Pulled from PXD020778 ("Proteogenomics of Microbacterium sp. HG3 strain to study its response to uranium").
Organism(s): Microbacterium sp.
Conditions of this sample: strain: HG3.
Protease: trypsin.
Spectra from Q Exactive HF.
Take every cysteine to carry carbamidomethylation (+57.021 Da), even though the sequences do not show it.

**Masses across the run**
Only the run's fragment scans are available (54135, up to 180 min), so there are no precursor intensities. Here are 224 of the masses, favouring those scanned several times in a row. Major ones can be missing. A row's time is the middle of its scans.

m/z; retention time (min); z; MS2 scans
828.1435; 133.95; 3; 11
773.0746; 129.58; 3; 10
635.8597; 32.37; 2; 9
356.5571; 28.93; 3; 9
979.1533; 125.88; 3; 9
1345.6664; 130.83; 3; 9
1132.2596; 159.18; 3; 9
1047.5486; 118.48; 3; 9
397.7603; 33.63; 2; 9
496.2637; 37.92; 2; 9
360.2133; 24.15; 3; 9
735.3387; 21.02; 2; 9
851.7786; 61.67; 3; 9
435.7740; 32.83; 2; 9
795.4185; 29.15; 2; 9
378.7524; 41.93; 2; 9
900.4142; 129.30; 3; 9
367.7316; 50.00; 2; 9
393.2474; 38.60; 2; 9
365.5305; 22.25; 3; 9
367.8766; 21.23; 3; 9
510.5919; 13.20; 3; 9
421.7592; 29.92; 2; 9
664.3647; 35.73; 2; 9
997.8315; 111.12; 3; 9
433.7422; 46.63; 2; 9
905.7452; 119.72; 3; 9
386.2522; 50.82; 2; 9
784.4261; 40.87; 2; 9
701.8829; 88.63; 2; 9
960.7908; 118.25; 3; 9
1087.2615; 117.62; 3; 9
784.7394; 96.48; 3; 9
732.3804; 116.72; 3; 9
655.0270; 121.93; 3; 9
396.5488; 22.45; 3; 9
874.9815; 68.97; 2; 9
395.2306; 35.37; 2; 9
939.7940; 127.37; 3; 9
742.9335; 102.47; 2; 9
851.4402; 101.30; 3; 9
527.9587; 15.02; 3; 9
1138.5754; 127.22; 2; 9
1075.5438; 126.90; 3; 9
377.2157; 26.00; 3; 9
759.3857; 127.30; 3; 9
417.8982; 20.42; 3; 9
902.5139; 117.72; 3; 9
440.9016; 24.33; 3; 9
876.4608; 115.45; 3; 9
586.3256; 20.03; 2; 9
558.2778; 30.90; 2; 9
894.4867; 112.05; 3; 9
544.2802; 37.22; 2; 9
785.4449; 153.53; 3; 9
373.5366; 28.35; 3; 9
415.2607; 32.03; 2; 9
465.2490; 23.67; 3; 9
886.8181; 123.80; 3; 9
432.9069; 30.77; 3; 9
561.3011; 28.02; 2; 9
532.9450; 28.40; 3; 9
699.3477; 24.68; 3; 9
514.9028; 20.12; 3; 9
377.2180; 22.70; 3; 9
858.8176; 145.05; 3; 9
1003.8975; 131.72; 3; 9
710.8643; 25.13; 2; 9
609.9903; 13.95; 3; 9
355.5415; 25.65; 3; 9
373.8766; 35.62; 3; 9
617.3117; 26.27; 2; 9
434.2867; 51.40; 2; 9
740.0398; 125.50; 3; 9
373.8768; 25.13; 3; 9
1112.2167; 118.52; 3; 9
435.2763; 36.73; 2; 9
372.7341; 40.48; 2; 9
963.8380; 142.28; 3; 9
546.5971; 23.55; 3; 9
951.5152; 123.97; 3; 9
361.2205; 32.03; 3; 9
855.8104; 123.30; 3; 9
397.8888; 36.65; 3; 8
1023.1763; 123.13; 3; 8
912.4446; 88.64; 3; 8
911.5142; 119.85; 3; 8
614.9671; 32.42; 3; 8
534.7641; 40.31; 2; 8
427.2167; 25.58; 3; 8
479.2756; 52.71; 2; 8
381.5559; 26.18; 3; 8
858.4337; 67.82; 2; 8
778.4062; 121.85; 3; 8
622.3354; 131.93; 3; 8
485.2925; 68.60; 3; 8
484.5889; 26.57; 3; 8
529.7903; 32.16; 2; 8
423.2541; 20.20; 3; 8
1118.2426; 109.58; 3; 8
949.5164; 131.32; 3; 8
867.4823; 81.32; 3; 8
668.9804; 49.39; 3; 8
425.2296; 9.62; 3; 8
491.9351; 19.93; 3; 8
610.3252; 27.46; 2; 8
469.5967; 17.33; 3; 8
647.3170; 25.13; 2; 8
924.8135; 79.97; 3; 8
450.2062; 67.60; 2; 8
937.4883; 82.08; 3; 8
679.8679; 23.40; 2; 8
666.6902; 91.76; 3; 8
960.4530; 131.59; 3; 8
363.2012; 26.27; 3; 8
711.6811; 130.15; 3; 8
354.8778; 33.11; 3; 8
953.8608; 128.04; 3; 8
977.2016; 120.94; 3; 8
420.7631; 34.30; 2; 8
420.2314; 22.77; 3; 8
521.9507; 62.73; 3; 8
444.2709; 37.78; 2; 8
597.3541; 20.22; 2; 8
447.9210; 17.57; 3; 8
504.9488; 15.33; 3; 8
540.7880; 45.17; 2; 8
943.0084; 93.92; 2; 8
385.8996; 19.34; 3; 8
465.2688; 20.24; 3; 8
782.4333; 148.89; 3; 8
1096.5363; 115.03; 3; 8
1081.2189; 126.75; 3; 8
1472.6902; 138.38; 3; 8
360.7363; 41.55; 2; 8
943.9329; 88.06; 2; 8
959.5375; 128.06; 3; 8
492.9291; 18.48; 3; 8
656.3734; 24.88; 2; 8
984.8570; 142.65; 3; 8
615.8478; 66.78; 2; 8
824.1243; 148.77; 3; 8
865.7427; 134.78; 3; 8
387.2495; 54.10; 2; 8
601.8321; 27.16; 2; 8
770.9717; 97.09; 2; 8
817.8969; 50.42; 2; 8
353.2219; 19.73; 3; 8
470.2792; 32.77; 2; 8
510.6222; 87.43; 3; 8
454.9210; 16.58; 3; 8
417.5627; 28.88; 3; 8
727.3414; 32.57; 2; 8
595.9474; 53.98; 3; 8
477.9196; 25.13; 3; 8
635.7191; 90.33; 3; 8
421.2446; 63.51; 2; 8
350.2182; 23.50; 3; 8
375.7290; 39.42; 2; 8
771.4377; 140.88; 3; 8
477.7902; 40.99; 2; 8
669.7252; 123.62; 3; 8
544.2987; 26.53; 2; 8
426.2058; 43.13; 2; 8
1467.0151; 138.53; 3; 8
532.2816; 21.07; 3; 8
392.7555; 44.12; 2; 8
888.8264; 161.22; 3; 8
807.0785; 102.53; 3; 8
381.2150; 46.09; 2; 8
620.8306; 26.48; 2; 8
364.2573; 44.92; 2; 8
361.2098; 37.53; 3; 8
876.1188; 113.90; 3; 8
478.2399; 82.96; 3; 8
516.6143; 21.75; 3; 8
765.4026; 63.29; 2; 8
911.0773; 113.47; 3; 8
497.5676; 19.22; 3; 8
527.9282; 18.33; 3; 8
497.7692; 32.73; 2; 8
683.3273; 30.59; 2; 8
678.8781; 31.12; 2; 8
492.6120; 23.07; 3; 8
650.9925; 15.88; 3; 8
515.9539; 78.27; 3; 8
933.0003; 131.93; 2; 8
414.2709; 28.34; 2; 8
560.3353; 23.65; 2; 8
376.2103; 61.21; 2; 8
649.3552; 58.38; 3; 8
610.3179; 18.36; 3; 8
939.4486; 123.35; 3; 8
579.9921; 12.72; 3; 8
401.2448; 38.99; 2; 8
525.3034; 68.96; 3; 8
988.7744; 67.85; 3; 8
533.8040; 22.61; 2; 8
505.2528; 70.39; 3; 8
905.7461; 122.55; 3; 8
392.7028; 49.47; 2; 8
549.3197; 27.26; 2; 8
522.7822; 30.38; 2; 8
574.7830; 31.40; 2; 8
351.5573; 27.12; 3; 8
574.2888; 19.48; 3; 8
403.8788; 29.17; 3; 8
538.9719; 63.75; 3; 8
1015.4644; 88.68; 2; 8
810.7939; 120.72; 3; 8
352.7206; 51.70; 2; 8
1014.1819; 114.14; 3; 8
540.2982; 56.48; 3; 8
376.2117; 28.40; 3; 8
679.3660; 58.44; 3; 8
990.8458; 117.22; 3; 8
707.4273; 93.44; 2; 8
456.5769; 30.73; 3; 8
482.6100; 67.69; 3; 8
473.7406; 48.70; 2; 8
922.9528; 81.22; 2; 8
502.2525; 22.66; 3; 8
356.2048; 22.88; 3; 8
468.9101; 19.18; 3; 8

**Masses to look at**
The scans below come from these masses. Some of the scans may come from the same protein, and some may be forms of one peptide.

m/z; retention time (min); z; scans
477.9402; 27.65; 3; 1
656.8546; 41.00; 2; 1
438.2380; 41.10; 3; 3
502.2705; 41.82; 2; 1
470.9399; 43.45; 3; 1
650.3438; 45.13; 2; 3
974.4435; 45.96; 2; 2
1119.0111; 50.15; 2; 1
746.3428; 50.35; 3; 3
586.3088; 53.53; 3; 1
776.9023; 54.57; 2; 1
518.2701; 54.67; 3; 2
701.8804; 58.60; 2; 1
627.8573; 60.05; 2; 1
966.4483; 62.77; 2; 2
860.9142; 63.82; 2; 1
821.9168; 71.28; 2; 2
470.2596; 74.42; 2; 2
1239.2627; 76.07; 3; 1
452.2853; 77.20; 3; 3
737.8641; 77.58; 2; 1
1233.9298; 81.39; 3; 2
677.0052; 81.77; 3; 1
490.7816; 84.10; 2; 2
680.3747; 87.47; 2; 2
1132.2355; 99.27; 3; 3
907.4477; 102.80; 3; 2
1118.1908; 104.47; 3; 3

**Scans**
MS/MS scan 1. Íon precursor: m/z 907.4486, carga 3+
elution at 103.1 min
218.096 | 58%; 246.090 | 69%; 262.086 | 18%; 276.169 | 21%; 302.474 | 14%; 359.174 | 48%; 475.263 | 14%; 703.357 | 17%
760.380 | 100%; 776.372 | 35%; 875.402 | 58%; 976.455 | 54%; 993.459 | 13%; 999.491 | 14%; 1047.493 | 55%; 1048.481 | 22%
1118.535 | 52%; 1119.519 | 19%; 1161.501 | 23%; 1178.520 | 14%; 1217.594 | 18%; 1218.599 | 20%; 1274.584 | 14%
ID: unidentified
A peptide near this m/z would explain some peaks: NMITGAAQM[Oxidation]DGAILVVAATDGPMAQTR (3+, m/z 907.11): b2 246.09, y2 276.17, b3 359.17, y4 475.26, y6 703.36, y7 760.38, y8 875.40, y9 976.46, y10 1047.49, y12 1217.59

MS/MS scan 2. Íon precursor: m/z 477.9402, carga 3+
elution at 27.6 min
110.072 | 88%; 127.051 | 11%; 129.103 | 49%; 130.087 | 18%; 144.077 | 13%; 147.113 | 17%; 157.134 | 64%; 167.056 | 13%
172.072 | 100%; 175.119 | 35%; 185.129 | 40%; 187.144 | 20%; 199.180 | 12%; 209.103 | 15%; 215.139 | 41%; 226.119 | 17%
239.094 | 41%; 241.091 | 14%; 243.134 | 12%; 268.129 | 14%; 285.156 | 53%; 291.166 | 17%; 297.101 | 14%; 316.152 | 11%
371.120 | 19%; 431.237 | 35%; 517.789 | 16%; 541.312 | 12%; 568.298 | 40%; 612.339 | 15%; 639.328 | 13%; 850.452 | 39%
ID: NGLIAITHAHLSGK
Estimated confidence: firm
Annotation:
b2	172.07
immonium H	110.07
IA-CO internal	157.13
b3	285.16
y1-H2O	129.10
IT internal	215.14
IA internal	185.13
y8	850.45
IT-CO internal	187.14
y1-NH3	130.09
y1	147.11
y3	291.17
y10++	517.79
y6	612.34
HA internal	209.10
b3-NH3	268.13
a2	144.08
y5	541.31

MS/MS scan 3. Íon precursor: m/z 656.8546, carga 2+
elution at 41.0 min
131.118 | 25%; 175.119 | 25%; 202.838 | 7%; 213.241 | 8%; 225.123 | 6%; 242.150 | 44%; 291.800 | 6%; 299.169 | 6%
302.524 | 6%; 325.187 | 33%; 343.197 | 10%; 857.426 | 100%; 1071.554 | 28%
ID: LQTLPVSFHDR
Estimated confidence: good
Source protein: ABC transporter ATP-binding protein/permease (NMQ05_05535, A0ACD4B985, Microbacterium maritypicum)
Annotation:
y7	857.43
b2	242.15
b3-H2O	325.19
y9	1071.55
y1	175.12
b3	343.20
b2-NH3	225.12

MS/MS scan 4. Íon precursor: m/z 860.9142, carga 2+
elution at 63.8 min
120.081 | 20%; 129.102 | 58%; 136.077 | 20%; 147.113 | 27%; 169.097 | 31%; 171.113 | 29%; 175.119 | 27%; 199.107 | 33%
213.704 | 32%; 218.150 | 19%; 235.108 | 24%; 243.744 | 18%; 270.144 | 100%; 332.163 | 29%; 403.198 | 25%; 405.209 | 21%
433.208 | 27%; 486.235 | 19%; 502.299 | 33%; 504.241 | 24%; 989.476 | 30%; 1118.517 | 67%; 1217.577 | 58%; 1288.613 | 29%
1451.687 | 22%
ID: TPAYAVEWDADGNIAK
Estimated confidence: firm
Annotation:
b3	270.14
y10	1118.52
y11	1217.58
y1-H2O	129.10
b2	199.11
y5	502.30
PA internal	169.10
y9	989.48
a2	171.11
y12	1288.61
PAY internal	332.16
b4	433.21
y1	147.11
PAYA internal	403.20
b5	504.24
AY internal	235.11
y13	1451.69
immonium Y	136.08
b5-H2O	486.24
y2	218.15

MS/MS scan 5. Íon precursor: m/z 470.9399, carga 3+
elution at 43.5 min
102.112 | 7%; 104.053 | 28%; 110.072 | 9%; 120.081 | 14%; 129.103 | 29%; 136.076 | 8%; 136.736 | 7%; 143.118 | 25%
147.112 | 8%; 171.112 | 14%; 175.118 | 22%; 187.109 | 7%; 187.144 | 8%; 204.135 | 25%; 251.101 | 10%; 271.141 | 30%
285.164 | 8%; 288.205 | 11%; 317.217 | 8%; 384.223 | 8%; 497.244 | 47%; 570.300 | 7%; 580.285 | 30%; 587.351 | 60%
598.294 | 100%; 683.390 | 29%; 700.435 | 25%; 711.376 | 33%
ID: RGAPDTIIGVNIGK
Estimated confidence: firm
Source protein: Dihydroorotate dehydrogenase (quinone) (pyrD, A0AAD3X5C2, Microbacterium maritypicum)
Annotation:
b6	598.29
y6	587.35
b5	497.24
b7	711.38
GVN internal	271.14
b6-H2O	580.29
y1-H2O	129.10
y2	204.14
y7	700.44
IG-CO internal	143.12
IG internal	171.11
y3	317.22
y1	147.11
b3	285.16
IGVN internal	384.22
y2-NH3	187.11
a6	570.30

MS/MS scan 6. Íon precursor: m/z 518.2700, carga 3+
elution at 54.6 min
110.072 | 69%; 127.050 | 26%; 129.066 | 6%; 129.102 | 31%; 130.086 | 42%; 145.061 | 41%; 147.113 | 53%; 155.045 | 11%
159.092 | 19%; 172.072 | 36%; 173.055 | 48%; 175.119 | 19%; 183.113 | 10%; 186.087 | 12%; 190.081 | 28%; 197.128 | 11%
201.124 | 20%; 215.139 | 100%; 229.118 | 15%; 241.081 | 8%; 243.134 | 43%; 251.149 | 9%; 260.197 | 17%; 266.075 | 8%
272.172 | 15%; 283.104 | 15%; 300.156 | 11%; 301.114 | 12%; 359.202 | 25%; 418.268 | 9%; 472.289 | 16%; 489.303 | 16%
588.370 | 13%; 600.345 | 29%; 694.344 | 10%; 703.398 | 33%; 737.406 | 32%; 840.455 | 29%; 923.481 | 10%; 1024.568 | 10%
ID: DGQEVALHDVASAIK
Estimated confidence: firm
Source protein: Sugar ABC transporter ATP-binding protein (gguA, A0ACD4BAS7, Microbacterium maritypicum)
Annotation:
immonium H	110.07
y1	147.11
b2	173.06
y1-NH3	130.09
a2	145.06
y7	703.40
y1-H2O	129.10
y8	840.46
y4-NH3++	201.12
y2	260.20
y5	489.30
b3-H2O	283.10
EV internal	229.12
y6	588.37
b3	301.11
GQ internal	186.09
b2-H2O	155.05
EVA internal	300.16
y10	1024.57
LH internal	251.15
y4	418.27
Likely co-fragmented peptide: LELDGTWHQISPR (3+, m/z 517.94): y1 175.12, b2 243.13, y2 272.17, y3 359.20, y4 472.29, y5 600.35, y6 737.41, y7 923.48

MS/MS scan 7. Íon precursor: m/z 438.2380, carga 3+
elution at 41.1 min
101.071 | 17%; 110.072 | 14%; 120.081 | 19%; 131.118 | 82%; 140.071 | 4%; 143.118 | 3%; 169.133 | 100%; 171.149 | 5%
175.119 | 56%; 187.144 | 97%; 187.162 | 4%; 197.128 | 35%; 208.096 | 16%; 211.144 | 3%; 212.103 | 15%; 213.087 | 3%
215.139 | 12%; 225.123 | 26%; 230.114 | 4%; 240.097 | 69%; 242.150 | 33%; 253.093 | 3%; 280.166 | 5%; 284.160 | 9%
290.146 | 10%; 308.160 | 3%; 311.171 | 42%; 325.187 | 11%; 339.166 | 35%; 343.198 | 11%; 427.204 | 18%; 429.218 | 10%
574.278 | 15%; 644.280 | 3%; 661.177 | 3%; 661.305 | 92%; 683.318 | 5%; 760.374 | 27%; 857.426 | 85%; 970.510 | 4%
The same neutral mass as scan 3, in a different charge state and at about the same time. Shared peaks include that scan's b2, b3, y1 and y7.
ID: LQTLPVSFHDR
Estimated confidence: firm
Source protein: ABC transporter ATP-binding protein/permease (NMQ05_05535, A0ACD4B985, Microbacterium maritypicum)
Annotation:
PV-CO internal	169.13
TL-CO internal	187.14
y5	661.31
y7	857.43
y1	175.12
PV internal	197.13
b2	242.15
y6	760.37
b2-NH3	225.12
immonium F	120.08
y3	427.20
immonium Q	101.07
y4	574.28
QT-H2O internal	212.10
immonium H	110.07
TL internal	215.14
b3-H2O	325.19
b3	343.20
y2	290.15
y7++	429.22
PVS internal	284.16
PVSFHD internal	683.32
QT internal	230.11
y8	970.51
HD internal	253.09
y5-NH3	644.28
LP internal	211.14

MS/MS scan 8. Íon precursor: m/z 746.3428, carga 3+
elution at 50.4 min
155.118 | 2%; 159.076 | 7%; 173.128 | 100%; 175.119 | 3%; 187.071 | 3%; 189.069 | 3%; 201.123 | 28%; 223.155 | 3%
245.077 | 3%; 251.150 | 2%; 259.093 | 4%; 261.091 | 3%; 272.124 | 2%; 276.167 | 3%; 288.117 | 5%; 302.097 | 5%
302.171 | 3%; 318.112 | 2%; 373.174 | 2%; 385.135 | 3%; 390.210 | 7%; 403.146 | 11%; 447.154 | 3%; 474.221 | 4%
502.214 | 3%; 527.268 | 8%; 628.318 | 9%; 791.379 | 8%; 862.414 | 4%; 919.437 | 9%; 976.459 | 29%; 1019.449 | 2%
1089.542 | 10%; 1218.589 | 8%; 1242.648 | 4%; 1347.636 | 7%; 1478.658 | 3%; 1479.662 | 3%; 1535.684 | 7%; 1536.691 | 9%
ID: TVTGEDVGMEELGGAYTHNTR
Estimated confidence: firm
Source protein: Acyl-CoA carboxylase subunit beta (PWF71_05670, A0AAJ5VDB9, Microbacterium maritypicum)
Annotation:
a2	173.13
y9	976.46
b2	201.12
TGED internal	403.15
y10	1089.54
y8	919.44
y5	628.32
y14 M+1	1536.69
y6	791.38
y4	527.27
y11	1218.59
TG internal	159.08
y14	1535.68
y12	1347.64
y3	390.21
TGE internal	288.12
GED internal	302.10
y7	862.41
EE internal	259.09
b3	302.17
y2	276.17
y1	175.12
y13 M+1	1479.66
ED internal	245.08
GM internal	189.07
GMEE internal	447.15
y13	1478.66
ME internal	261.09
GE internal	187.07
DVG internal	272.12
GME internal	318.11

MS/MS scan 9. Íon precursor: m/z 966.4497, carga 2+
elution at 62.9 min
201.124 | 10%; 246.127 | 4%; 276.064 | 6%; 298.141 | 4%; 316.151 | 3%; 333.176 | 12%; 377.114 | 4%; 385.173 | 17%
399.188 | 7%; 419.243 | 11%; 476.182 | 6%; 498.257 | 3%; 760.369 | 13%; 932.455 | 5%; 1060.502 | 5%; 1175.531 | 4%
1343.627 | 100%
ID: VTDCIPADQATPEDLMR
Estimated confidence: firm
Source protein: Sugar ABC transporter ATP-binding protein (gguA, A0ACD4BAS7, Microbacterium maritypicum)
Annotation:
y12	1343.63
y6	760.37
y3	419.24
b2	201.12
ATPE internal	399.19
b4	476.18
DC internal	276.06
y9	1060.50
y8	932.46
b3-H2O	298.14
y10	1175.53
TDC internal	377.11
b3	316.15

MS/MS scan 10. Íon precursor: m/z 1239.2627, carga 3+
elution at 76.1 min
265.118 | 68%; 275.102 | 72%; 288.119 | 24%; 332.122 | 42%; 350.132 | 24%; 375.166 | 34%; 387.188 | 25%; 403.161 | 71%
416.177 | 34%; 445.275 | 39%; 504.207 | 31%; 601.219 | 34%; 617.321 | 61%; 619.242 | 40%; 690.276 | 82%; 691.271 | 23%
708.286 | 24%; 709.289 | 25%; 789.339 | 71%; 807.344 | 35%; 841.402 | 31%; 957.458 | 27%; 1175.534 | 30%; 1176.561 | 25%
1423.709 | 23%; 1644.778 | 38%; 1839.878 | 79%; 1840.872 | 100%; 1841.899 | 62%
ID: EYGATDAVITGDGGTLLGGQPVQQNVWM[Oxidation]SHGDQVAK
Estimated confidence: tentative
Annotation:
y16 M+1	1840.87
b7-H2O	690.28
y16	1839.88
b2-H2O	275.10
b4-H2O	403.16
b8-H2O	789.34
a2	265.12
y6	617.32
b3-H2O	332.12
b6-H2O	619.24
y4	445.28
b8	807.34
y8	841.40
b5-H2O	504.21
b12-H2O	1175.53
b3	350.13
ATD internal	288.12
b7	708.29

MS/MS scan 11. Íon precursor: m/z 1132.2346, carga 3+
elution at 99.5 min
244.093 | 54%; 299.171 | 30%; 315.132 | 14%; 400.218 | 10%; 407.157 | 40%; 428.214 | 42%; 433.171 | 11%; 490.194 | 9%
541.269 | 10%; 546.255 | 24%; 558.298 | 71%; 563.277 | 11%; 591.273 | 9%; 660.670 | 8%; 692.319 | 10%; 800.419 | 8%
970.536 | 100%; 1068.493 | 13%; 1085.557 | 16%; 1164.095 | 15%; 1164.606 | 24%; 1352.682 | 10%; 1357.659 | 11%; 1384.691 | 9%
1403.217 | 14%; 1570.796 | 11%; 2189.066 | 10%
ID: LANEYTYNVASPFLAAERGELDGIIEPANTR
Estimated confidence: good
Source protein: Acyl-CoA carboxylase subunit beta (PWF71_05670, A0AAJ5VDB9, Microbacterium maritypicum)
Annotation:
y9	970.54
y5	558.30
NE internal	244.09
b4	428.21
NEY internal	407.16
b3	299.17
y22++ M+1	1164.61
y10	1085.56
y22++	1164.10
b9	1068.49
a5	563.28
a4	400.22
y5-NH3	541.27
b6	692.32
y13	1384.69
b5	591.27
y7	800.42

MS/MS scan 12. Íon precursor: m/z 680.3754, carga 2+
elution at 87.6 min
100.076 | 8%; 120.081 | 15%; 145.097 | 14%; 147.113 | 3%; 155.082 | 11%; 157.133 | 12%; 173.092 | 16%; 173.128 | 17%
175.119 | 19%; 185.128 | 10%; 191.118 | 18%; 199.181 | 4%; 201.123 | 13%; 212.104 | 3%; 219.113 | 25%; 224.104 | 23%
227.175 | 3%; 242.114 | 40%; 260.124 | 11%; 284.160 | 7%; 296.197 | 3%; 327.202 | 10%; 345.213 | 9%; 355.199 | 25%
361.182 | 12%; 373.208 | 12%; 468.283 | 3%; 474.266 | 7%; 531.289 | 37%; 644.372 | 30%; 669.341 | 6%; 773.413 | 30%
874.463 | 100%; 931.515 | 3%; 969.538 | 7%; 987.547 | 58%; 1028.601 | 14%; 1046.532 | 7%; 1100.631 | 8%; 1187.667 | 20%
ID: ATSLLTELGLGER
Estimated confidence: firm
Annotation:
y8	874.46
y9	987.55
b3-H2O	242.11
y5	531.29
y6	644.37
y7	773.41
b4-H2O	355.20
y11	1187.67
y1	175.12
SL-CO internal	173.13
b2	173.09
a2	145.10
SL internal	201.12
y3	361.18
b4	373.21
b3	260.12
b2-H2O	155.08
a4	345.21
y10	1100.63
y4	474.27
y9-H2O	969.54
LL-CO internal	199.18
LL internal	227.18
b5-H2O	468.28

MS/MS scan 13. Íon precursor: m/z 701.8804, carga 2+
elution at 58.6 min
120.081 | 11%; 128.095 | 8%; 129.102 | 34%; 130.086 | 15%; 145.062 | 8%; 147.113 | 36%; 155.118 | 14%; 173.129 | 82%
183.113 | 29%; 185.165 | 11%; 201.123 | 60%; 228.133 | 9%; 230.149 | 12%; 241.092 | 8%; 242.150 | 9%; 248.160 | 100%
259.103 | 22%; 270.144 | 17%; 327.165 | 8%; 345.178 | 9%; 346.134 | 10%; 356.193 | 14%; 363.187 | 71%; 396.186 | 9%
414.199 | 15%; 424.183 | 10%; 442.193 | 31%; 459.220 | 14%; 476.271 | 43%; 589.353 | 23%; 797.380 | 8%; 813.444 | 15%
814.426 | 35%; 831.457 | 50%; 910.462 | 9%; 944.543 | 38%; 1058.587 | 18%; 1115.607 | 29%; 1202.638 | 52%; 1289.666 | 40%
ID: ISSGNLQNLIDTK
Estimated confidence: firm
Annotation:
y2	248.16
a2	173.13
y3	363.19
b2	201.12
y11	1202.64
y7	831.46
y4	476.27
y12	1289.67
y8	944.54
y1	147.11
y7-NH3	814.43
y1-H2O	129.10
b5-NH3	442.19
b2-H2O	183.11
y10	1115.61
y5	589.35
SGN internal	259.10
y9	1058.59
b3-H2O	270.14
y1-NH3	130.09
y7-H2O	813.44
b5	459.22
NLQ internal	356.19
y2-H2O	230.15
SSGN internal	346.13
b4	345.18
NL internal	228.13
LQ internal	242.15
b9-NH3	910.46
b4-H2O	327.17
SGN-H2O internal	241.09
b8-NH3	797.38
SG internal	145.06

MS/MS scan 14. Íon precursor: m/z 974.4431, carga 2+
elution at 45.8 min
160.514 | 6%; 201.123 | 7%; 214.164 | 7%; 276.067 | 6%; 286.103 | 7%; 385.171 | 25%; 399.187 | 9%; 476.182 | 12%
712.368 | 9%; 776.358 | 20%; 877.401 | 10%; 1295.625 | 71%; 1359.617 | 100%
Relative to scan 9, the neutral mass is about 15.99 Da heavier. Shared peaks include scan 9's b2 and b4. Moved by the same mass: scan 9's y6 to 776.36, y12 to 1359.62.
ID: VTDCIPADQATPEDLM[Oxidation]R
Estimated confidence: good
Source protein: Sugar ABC transporter ATP-binding protein (gguA, A0ACD4BAS7, Microbacterium maritypicum)
Annotation:
y12	1359.62
y12-CH4SO	1295.63
y6	776.36
b4	476.18
y7	877.40
ATPE internal	399.19
b2	201.12
DC internal	276.07

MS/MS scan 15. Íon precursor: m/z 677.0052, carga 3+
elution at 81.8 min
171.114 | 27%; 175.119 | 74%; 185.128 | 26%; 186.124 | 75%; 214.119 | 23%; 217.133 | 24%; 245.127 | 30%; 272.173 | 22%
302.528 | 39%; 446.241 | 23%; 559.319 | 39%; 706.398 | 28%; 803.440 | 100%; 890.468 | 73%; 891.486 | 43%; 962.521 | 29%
ID: LANEYTYNVASPFLAAER
Estimated confidence: good
Source protein: Acyl-CoA carboxylase subunit beta (PWF71_05670, A0AAJ5VDB9, Microbacterium maritypicum)
Annotation:
y7	803.44
NV-CO internal	186.12
y1	175.12
y8	890.47
y5	559.32
PF internal	245.13
VA internal	171.11
b2	185.13
PF-CO internal	217.13
NV internal	214.12

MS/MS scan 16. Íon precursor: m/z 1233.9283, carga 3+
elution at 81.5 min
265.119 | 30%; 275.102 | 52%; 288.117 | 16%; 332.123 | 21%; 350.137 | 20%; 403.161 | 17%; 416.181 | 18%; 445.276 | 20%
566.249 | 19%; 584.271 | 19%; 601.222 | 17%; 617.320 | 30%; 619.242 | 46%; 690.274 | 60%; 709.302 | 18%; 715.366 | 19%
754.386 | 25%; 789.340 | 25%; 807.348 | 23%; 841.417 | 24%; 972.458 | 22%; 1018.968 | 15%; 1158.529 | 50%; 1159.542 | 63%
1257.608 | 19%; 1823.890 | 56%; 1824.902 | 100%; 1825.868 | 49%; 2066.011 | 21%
ID: EYGATDAVITGDGGTLLGGQPVQQNVWMSHGDQVAK
Estimated confidence: good
Annotation:
y16 M+1	1824.90
y10 M+1	1159.54
b7-H2O	690.27
y16	1823.89
b2-H2O	275.10
y10	1158.53
b6-H2O	619.24
a2	265.12
y6	617.32
b8-H2O	789.34
y7	754.39
y8	841.42
b8	807.35
y9	972.46
y19	2066.01
b3-H2O	332.12
y4	445.28
b3	350.14
y11	1257.61
b4-H2O	403.16
ATD internal	288.12

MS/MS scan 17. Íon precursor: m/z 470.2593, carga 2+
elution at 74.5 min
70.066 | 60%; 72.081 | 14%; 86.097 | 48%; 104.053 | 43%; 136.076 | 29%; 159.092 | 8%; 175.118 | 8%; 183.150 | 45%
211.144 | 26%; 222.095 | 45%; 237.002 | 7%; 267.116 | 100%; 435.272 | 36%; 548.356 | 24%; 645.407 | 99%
ID: MYPLLFR
Estimated confidence: firm
Source protein: Dihydroorotate dehydrogenase (quinone) (pyrD, A0AAD3X5C2, Microbacterium maritypicum)
Annotation:
a2	267.12
y5	645.41
immonium P	70.07
immonium L/I	86.10
PL-CO internal	183.15
immonium M	104.05
y3	435.27
immonium Y	136.08
PL internal	211.14
y4	548.36
y1	175.12

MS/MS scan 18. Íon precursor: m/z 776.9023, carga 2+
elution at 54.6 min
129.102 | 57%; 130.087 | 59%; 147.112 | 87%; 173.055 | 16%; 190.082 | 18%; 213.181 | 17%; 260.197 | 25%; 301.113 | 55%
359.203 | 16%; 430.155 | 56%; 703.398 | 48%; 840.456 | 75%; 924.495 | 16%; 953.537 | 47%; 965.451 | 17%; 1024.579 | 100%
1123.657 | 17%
The same neutral mass as scan 6, in a different charge state and at about the same time. Recurring here: scan 6's b2, b3, y1, y2, y7, y8 and y10.
ID: DGQEVALHDVASAIK
Estimated confidence: firm
Source protein: Sugar ABC transporter ATP-binding protein (gguA, A0ACD4BAS7, Microbacterium maritypicum)
Annotation:
y10	1024.58
y1	147.11
y8	840.46
y1-NH3	130.09
y1-H2O	129.10
b4	430.16
b3	301.11
y7	703.40
y9	953.54
y2	260.20
y11	1123.66
b2	173.06

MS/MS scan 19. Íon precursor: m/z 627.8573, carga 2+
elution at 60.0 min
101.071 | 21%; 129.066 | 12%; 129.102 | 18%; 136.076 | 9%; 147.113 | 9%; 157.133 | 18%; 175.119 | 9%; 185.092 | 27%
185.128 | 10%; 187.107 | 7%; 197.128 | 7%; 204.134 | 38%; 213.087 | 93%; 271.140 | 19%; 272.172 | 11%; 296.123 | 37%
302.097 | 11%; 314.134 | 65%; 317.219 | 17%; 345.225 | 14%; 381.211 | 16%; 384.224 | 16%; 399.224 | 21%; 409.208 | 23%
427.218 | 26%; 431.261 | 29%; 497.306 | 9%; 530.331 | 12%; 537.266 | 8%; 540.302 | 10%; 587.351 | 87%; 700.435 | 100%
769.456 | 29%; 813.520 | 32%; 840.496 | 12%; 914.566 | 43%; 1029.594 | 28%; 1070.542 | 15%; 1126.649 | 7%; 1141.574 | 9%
Relative to scan 5, the neutral mass is about 156.10 Da lighter. Recurring here: that scan's y1, y2, y3, y6 and y7. Moved by the same mass: that scan's b3 to 129.07 (b2 here).
ID: GAPDTIIGVNIGK
Estimated confidence: firm
Source protein: Dihydroorotate dehydrogenase (quinone) (pyrD, A0AAD3X5C2, Microbacterium maritypicum)
Annotation:
y7	700.44
PD internal	213.09
y6	587.35
PDT internal	314.13
y9	914.57
y2	204.13
PDT-H2O internal	296.12
y8	813.52
y4	431.26
y10	1029.59
PD-CO internal	185.09
PDTI internal	427.22
a2	101.07
GVN internal	271.14
y1-H2O	129.10
y3	317.22
IGVN internal	384.22
b2	129.07
y5	530.33
PDTII internal	540.30
y1	147.11
b6-H2O	537.27
y11	1126.65
y2-NH3	187.11
Likely co-fragmented peptide: IADDAPLVDGLR (2+, m/z 627.83): y1 175.12, b2 185.13, y3 345.23, y7 769.46, y8 840.50, y10 1070.54

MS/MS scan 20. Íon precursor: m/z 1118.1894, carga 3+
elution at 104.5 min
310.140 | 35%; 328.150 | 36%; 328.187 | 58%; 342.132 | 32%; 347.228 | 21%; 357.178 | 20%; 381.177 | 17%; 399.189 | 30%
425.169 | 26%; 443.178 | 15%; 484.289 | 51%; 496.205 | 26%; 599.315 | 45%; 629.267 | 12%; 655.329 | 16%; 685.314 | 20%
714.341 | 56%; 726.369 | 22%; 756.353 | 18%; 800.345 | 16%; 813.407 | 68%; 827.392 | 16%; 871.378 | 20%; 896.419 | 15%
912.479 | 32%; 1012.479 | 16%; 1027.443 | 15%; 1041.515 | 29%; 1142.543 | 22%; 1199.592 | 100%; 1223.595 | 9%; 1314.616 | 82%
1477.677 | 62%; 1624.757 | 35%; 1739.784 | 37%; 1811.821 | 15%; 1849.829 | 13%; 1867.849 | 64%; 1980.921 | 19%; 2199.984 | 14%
ID: IVDPETASAQAASMLGADFYDGTEVVDDHTVK
Estimated confidence: firm
Annotation:
y11	1199.59
y12	1314.62
b8	813.41
y17	1867.85
y13	1477.68
b3	328.19
y6	714.34
y4	484.29
y5	599.32
y15	1739.78
PET internal	328.15
y14	1624.76
PET-H2O internal	310.14
y8	912.48
DPE internal	342.13
PETA internal	399.19
y9	1041.52
b7	726.37
y3	347.23
LGAD internal	357.18
y18	1980.92
b6	655.33
DPET internal	443.18
y17-H2O	1849.83
b13-H2O	1223.60

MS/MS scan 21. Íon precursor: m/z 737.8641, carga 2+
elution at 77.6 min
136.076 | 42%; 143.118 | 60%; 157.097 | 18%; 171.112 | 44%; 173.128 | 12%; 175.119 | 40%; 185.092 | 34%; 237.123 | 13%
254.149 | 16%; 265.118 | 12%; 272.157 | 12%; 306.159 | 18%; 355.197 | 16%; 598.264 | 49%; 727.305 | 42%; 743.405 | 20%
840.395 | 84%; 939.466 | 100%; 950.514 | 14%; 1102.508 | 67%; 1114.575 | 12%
ID: GLTTYVIEYEMR
Estimated confidence: firm
Source protein: DUF2207 domain-containing protein (NMQ05_02905, A0ACD4B7D0, Microbacterium maritypicum)
Annotation:
y7	939.47
y6	840.40
y8	1102.51
a2	143.12
y4	598.26
b2	171.11
y5	727.31
immonium Y	136.08
y1	175.12
y2	306.16
b3-H2O	254.15
b4-H2O	355.20
TY-CO internal	237.12
TY internal	265.12
b3	272.16

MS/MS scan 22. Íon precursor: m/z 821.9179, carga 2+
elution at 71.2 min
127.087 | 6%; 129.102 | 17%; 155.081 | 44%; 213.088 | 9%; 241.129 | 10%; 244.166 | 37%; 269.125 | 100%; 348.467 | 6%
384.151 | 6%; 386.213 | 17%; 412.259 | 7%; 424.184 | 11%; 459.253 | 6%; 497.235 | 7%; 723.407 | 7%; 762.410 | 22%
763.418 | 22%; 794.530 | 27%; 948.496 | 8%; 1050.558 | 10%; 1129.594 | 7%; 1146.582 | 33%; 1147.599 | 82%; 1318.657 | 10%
ID: IDPGNPTWGFVNTPK
Estimated confidence: good
Annotation:
PGN internal	269.13
y2	244.17
y10	1146.58
y7	762.41
y1-H2O	129.10
y8	948.50
b5	497.24
y4	459.25
DPGN internal	384.15

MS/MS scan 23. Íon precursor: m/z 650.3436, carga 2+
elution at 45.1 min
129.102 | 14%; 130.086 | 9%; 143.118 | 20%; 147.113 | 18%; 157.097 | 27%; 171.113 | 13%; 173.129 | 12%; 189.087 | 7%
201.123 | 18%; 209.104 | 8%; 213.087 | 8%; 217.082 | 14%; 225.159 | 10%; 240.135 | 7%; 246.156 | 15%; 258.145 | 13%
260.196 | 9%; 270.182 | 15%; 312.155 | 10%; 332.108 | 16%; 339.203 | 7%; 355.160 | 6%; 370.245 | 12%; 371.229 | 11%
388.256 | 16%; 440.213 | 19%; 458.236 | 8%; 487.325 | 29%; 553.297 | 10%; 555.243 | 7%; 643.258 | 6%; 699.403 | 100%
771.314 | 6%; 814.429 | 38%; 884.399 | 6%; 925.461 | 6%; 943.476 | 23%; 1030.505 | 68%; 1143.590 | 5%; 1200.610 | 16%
ID: VGLSEDPDVQIK
Estimated confidence: firm
Source protein: Sugar ABC transporter ATP-binding protein (gguA, A0ACD4BAS7, Microbacterium maritypicum)
Annotation:
y6	699.40
y9	1030.51
y7	814.43
y4	487.33
b2	157.10
y8	943.48
GL-CO internal	143.12
PDVQ internal	440.21
LS internal	201.12
y1	147.11
y3	388.26
SED internal	332.11
y11	1200.61
b3	270.18
SE internal	217.08
a2	129.10
GL internal	171.11
GLS internal	258.15
LS-CO internal	173.13
y3-H2O	370.25
y3-NH3	371.23
PDVQI internal	553.30
PDV internal	312.16
y2	260.20
y1-NH3	130.09
DP internal	213.09
GLS-H2O internal	240.14
SE-CO internal	189.09
b4-H2O	339.20
y8-H2O	925.46
y10	1143.59

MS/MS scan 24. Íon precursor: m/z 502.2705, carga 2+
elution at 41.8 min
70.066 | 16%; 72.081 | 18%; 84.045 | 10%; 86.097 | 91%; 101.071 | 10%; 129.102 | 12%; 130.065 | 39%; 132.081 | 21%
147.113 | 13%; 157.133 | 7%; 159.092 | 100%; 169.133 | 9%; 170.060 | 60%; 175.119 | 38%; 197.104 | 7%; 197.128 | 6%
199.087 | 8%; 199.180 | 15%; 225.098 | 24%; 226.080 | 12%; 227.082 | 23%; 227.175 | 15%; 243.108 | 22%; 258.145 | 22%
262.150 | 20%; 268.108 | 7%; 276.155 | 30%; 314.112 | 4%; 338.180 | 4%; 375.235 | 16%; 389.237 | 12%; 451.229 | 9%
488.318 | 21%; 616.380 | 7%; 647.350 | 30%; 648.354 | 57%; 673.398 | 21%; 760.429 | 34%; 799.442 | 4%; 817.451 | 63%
ID: WGSGQLLSR
Estimated confidence: firm
Source protein: ABC transporter ATP-binding protein/permease (NMQ05_05535, A0ACD4B985, Microbacterium maritypicum)
Annotation:
immonium W	159.09
immonium L/I	86.10
y8	817.45
y1	175.12
y7	760.43
y6	673.40
y4	488.32
y2	262.15
y3	375.24
LL-CO internal	199.18
LL internal	227.18
immonium Q	101.07
immonium Q-NH3	84.05
y5	616.38
y8-H2O	799.44

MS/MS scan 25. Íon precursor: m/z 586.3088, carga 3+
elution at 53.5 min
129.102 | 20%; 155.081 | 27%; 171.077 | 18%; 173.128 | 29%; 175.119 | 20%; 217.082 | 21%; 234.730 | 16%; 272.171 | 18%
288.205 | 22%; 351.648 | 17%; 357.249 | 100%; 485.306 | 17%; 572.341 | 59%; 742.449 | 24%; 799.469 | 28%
ID: TDAATVEAAGAGGLSGAPLK
Estimated confidence: good
Source protein: a variant or close relative of Dihydroorotate dehydrogenase (quinone) (pyrD, A0AAD3X5C2, Microbacterium maritypicum)
Annotation:
y3	357.25
y6	572.34
y9	799.47
y8	742.45
b2	217.08
y1-H2O	129.10
y5	485.31

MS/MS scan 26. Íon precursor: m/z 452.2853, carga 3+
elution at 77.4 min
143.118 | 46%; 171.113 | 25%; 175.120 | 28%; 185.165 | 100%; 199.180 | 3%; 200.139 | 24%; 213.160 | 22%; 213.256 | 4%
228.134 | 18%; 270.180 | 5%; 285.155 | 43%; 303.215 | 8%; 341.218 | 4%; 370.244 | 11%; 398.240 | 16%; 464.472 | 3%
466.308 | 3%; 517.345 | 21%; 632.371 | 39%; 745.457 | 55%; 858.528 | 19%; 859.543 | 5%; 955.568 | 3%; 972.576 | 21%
ID: VLGLNLLDTIKR
Estimated confidence: firm
Source protein: Sugar ABC transporter ATP-binding protein (gguA, A0ACD4BAS7, Microbacterium maritypicum)
Annotation:
a2	185.17
y6	745.46
LG-CO internal	143.12
GLN internal	285.16
y5	632.37
y1	175.12
LG internal	171.11
y3-NH3++	200.14
b2	213.16
y8	972.58
y4	517.35
y7	858.53
LN internal	228.13
LGLN internal	398.24
y2	303.22
b3	270.18
LNL internal	341.22
y8-NH3	955.57

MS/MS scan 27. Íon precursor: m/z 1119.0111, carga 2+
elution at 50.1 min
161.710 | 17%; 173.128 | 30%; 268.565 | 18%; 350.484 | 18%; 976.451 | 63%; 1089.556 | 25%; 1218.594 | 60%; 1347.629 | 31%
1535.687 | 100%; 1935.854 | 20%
Same neutral mass as scan 8, in a different charge state and at about the same time. Recurring here: scan 8's y9, y10, y11, y12 and y14.
ID: TVTGEDVGMEELGGAYTHNTR
Estimated confidence: good
Source protein: Acyl-CoA carboxylase subunit beta (PWF71_05670, A0AAJ5VDB9, Microbacterium maritypicum)
Annotation:
y14	1535.69
y9	976.45
y11	1218.59
y12	1347.63
a2	173.13
y10	1089.56
y18	1935.85

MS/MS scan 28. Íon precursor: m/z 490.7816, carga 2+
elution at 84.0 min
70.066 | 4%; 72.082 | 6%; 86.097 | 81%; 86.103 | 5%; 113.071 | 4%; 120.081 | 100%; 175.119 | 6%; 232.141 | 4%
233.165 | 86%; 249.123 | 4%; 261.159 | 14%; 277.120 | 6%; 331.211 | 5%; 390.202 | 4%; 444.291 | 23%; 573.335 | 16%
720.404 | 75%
ID: FIFELVGR
Estimated confidence: firm
Annotation:
immonium F	120.08
a2	233.17
immonium L/I	86.10
y6	720.40
y4	444.29
y5	573.34
b2	261.16
immonium V	72.08
y1	175.12
FE internal	277.12
y3	331.21
FE-CO internal	249.12
IFE internal	390.20
y2	232.14

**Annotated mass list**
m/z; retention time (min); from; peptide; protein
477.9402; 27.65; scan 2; NGLIAITHAHLSGK; -
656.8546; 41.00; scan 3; LQTLPVSFHDR; ABC transporter ATP-binding protein/permease (A0ACD4B985)
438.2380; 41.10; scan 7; LQTLPVSFHDR; ABC transporter ATP-binding protein/permease (A0ACD4B985)
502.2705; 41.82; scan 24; WGSGQLLSR; ABC transporter ATP-binding protein/permease (A0ACD4B985)
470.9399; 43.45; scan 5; RGAPDTIIGVNIGK; pyrD
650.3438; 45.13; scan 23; VGLSEDPDVQIK; gguA
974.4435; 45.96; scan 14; VTDCIPADQATPEDLM[Oxidation]R; gguA
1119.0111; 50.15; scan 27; TVTGEDVGMEELGGAYTHNTR; Acyl-CoA carboxylase subunit beta (A0AAJ5VDB9)
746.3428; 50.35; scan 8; TVTGEDVGMEELGGAYTHNTR; Acyl-CoA carboxylase subunit beta (A0AAJ5VDB9)
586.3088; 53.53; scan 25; TDAATVEAAGAGGLSGAPLK; a variant or close relative of pyrD
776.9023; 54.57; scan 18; DGQEVALHDVASAIK; gguA
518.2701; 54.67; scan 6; DGQEVALHDVASAIK; gguA
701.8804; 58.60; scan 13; ISSGNLQNLIDTK; -
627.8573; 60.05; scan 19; GAPDTIIGVNIGK; pyrD
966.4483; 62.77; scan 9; VTDCIPADQATPEDLMR; gguA
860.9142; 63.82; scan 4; TPAYAVEWDADGNIAK; -
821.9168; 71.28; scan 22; IDPGNPTWGFVNTPK; -
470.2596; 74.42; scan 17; MYPLLFR; pyrD
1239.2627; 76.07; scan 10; EYGATDAVITGDGGTLLGGQPVQQNVWM[Oxidation]SHGDQVAK (uncertain); -
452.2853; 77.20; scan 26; VLGLNLLDTIKR; gguA
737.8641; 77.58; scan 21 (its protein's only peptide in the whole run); GLTTYVIEYEMR; DUF2207 domain-containing protein (A0ACD4B7D0) (rests on one peptide)
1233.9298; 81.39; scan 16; EYGATDAVITGDGGTLLGGQPVQQNVWMSHGDQVAK; -
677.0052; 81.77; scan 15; LANEYTYNVASPFLAAER; Acyl-CoA carboxylase subunit beta (A0AAJ5VDB9)
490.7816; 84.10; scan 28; FIFELVGR; -
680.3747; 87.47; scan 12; ATSLLTELGLGER; -
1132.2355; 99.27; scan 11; LANEYTYNVASPFLAAERGELDGIIEPANTR; Acyl-CoA carboxylase subunit beta (A0AAJ5VDB9)
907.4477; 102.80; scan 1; unassigned; -
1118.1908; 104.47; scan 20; IVDPETASAQAASMLGADFYDGTEVVDDHTVK; -

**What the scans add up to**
- Scans 3, 7 and 24: 2 peptides of ABC transporter ATP-binding protein/permease (NMQ05_05535, A0ACD4B985, Microbacterium maritypicum). These scans cover residues 117-136 of its 643 residues.
- Scans 5, 17, 19 and 25: 4 peptides of Dihydroorotate dehydrogenase (quinone) (pyrD, A0AAD3X5C2, Microbacterium maritypicum) or of its close relatives.
- Scans 6, 9, 14, 18, 23 and 26: 4 peptides of Sugar ABC transporter ATP-binding protein (gguA, A0ACD4BAS7, Microbacterium maritypicum). These scans cover residues 131-142, 326-340, 352-363 and 486-502 of its 513 residues.
- Scans 8, 11, 15 and 27: 3 peptides of Acyl-CoA carboxylase subunit beta (PWF71_05670, A0AAJ5VDB9, Microbacterium maritypicum). These scans cover residues 212-232 and 475-505 of its 532 residues.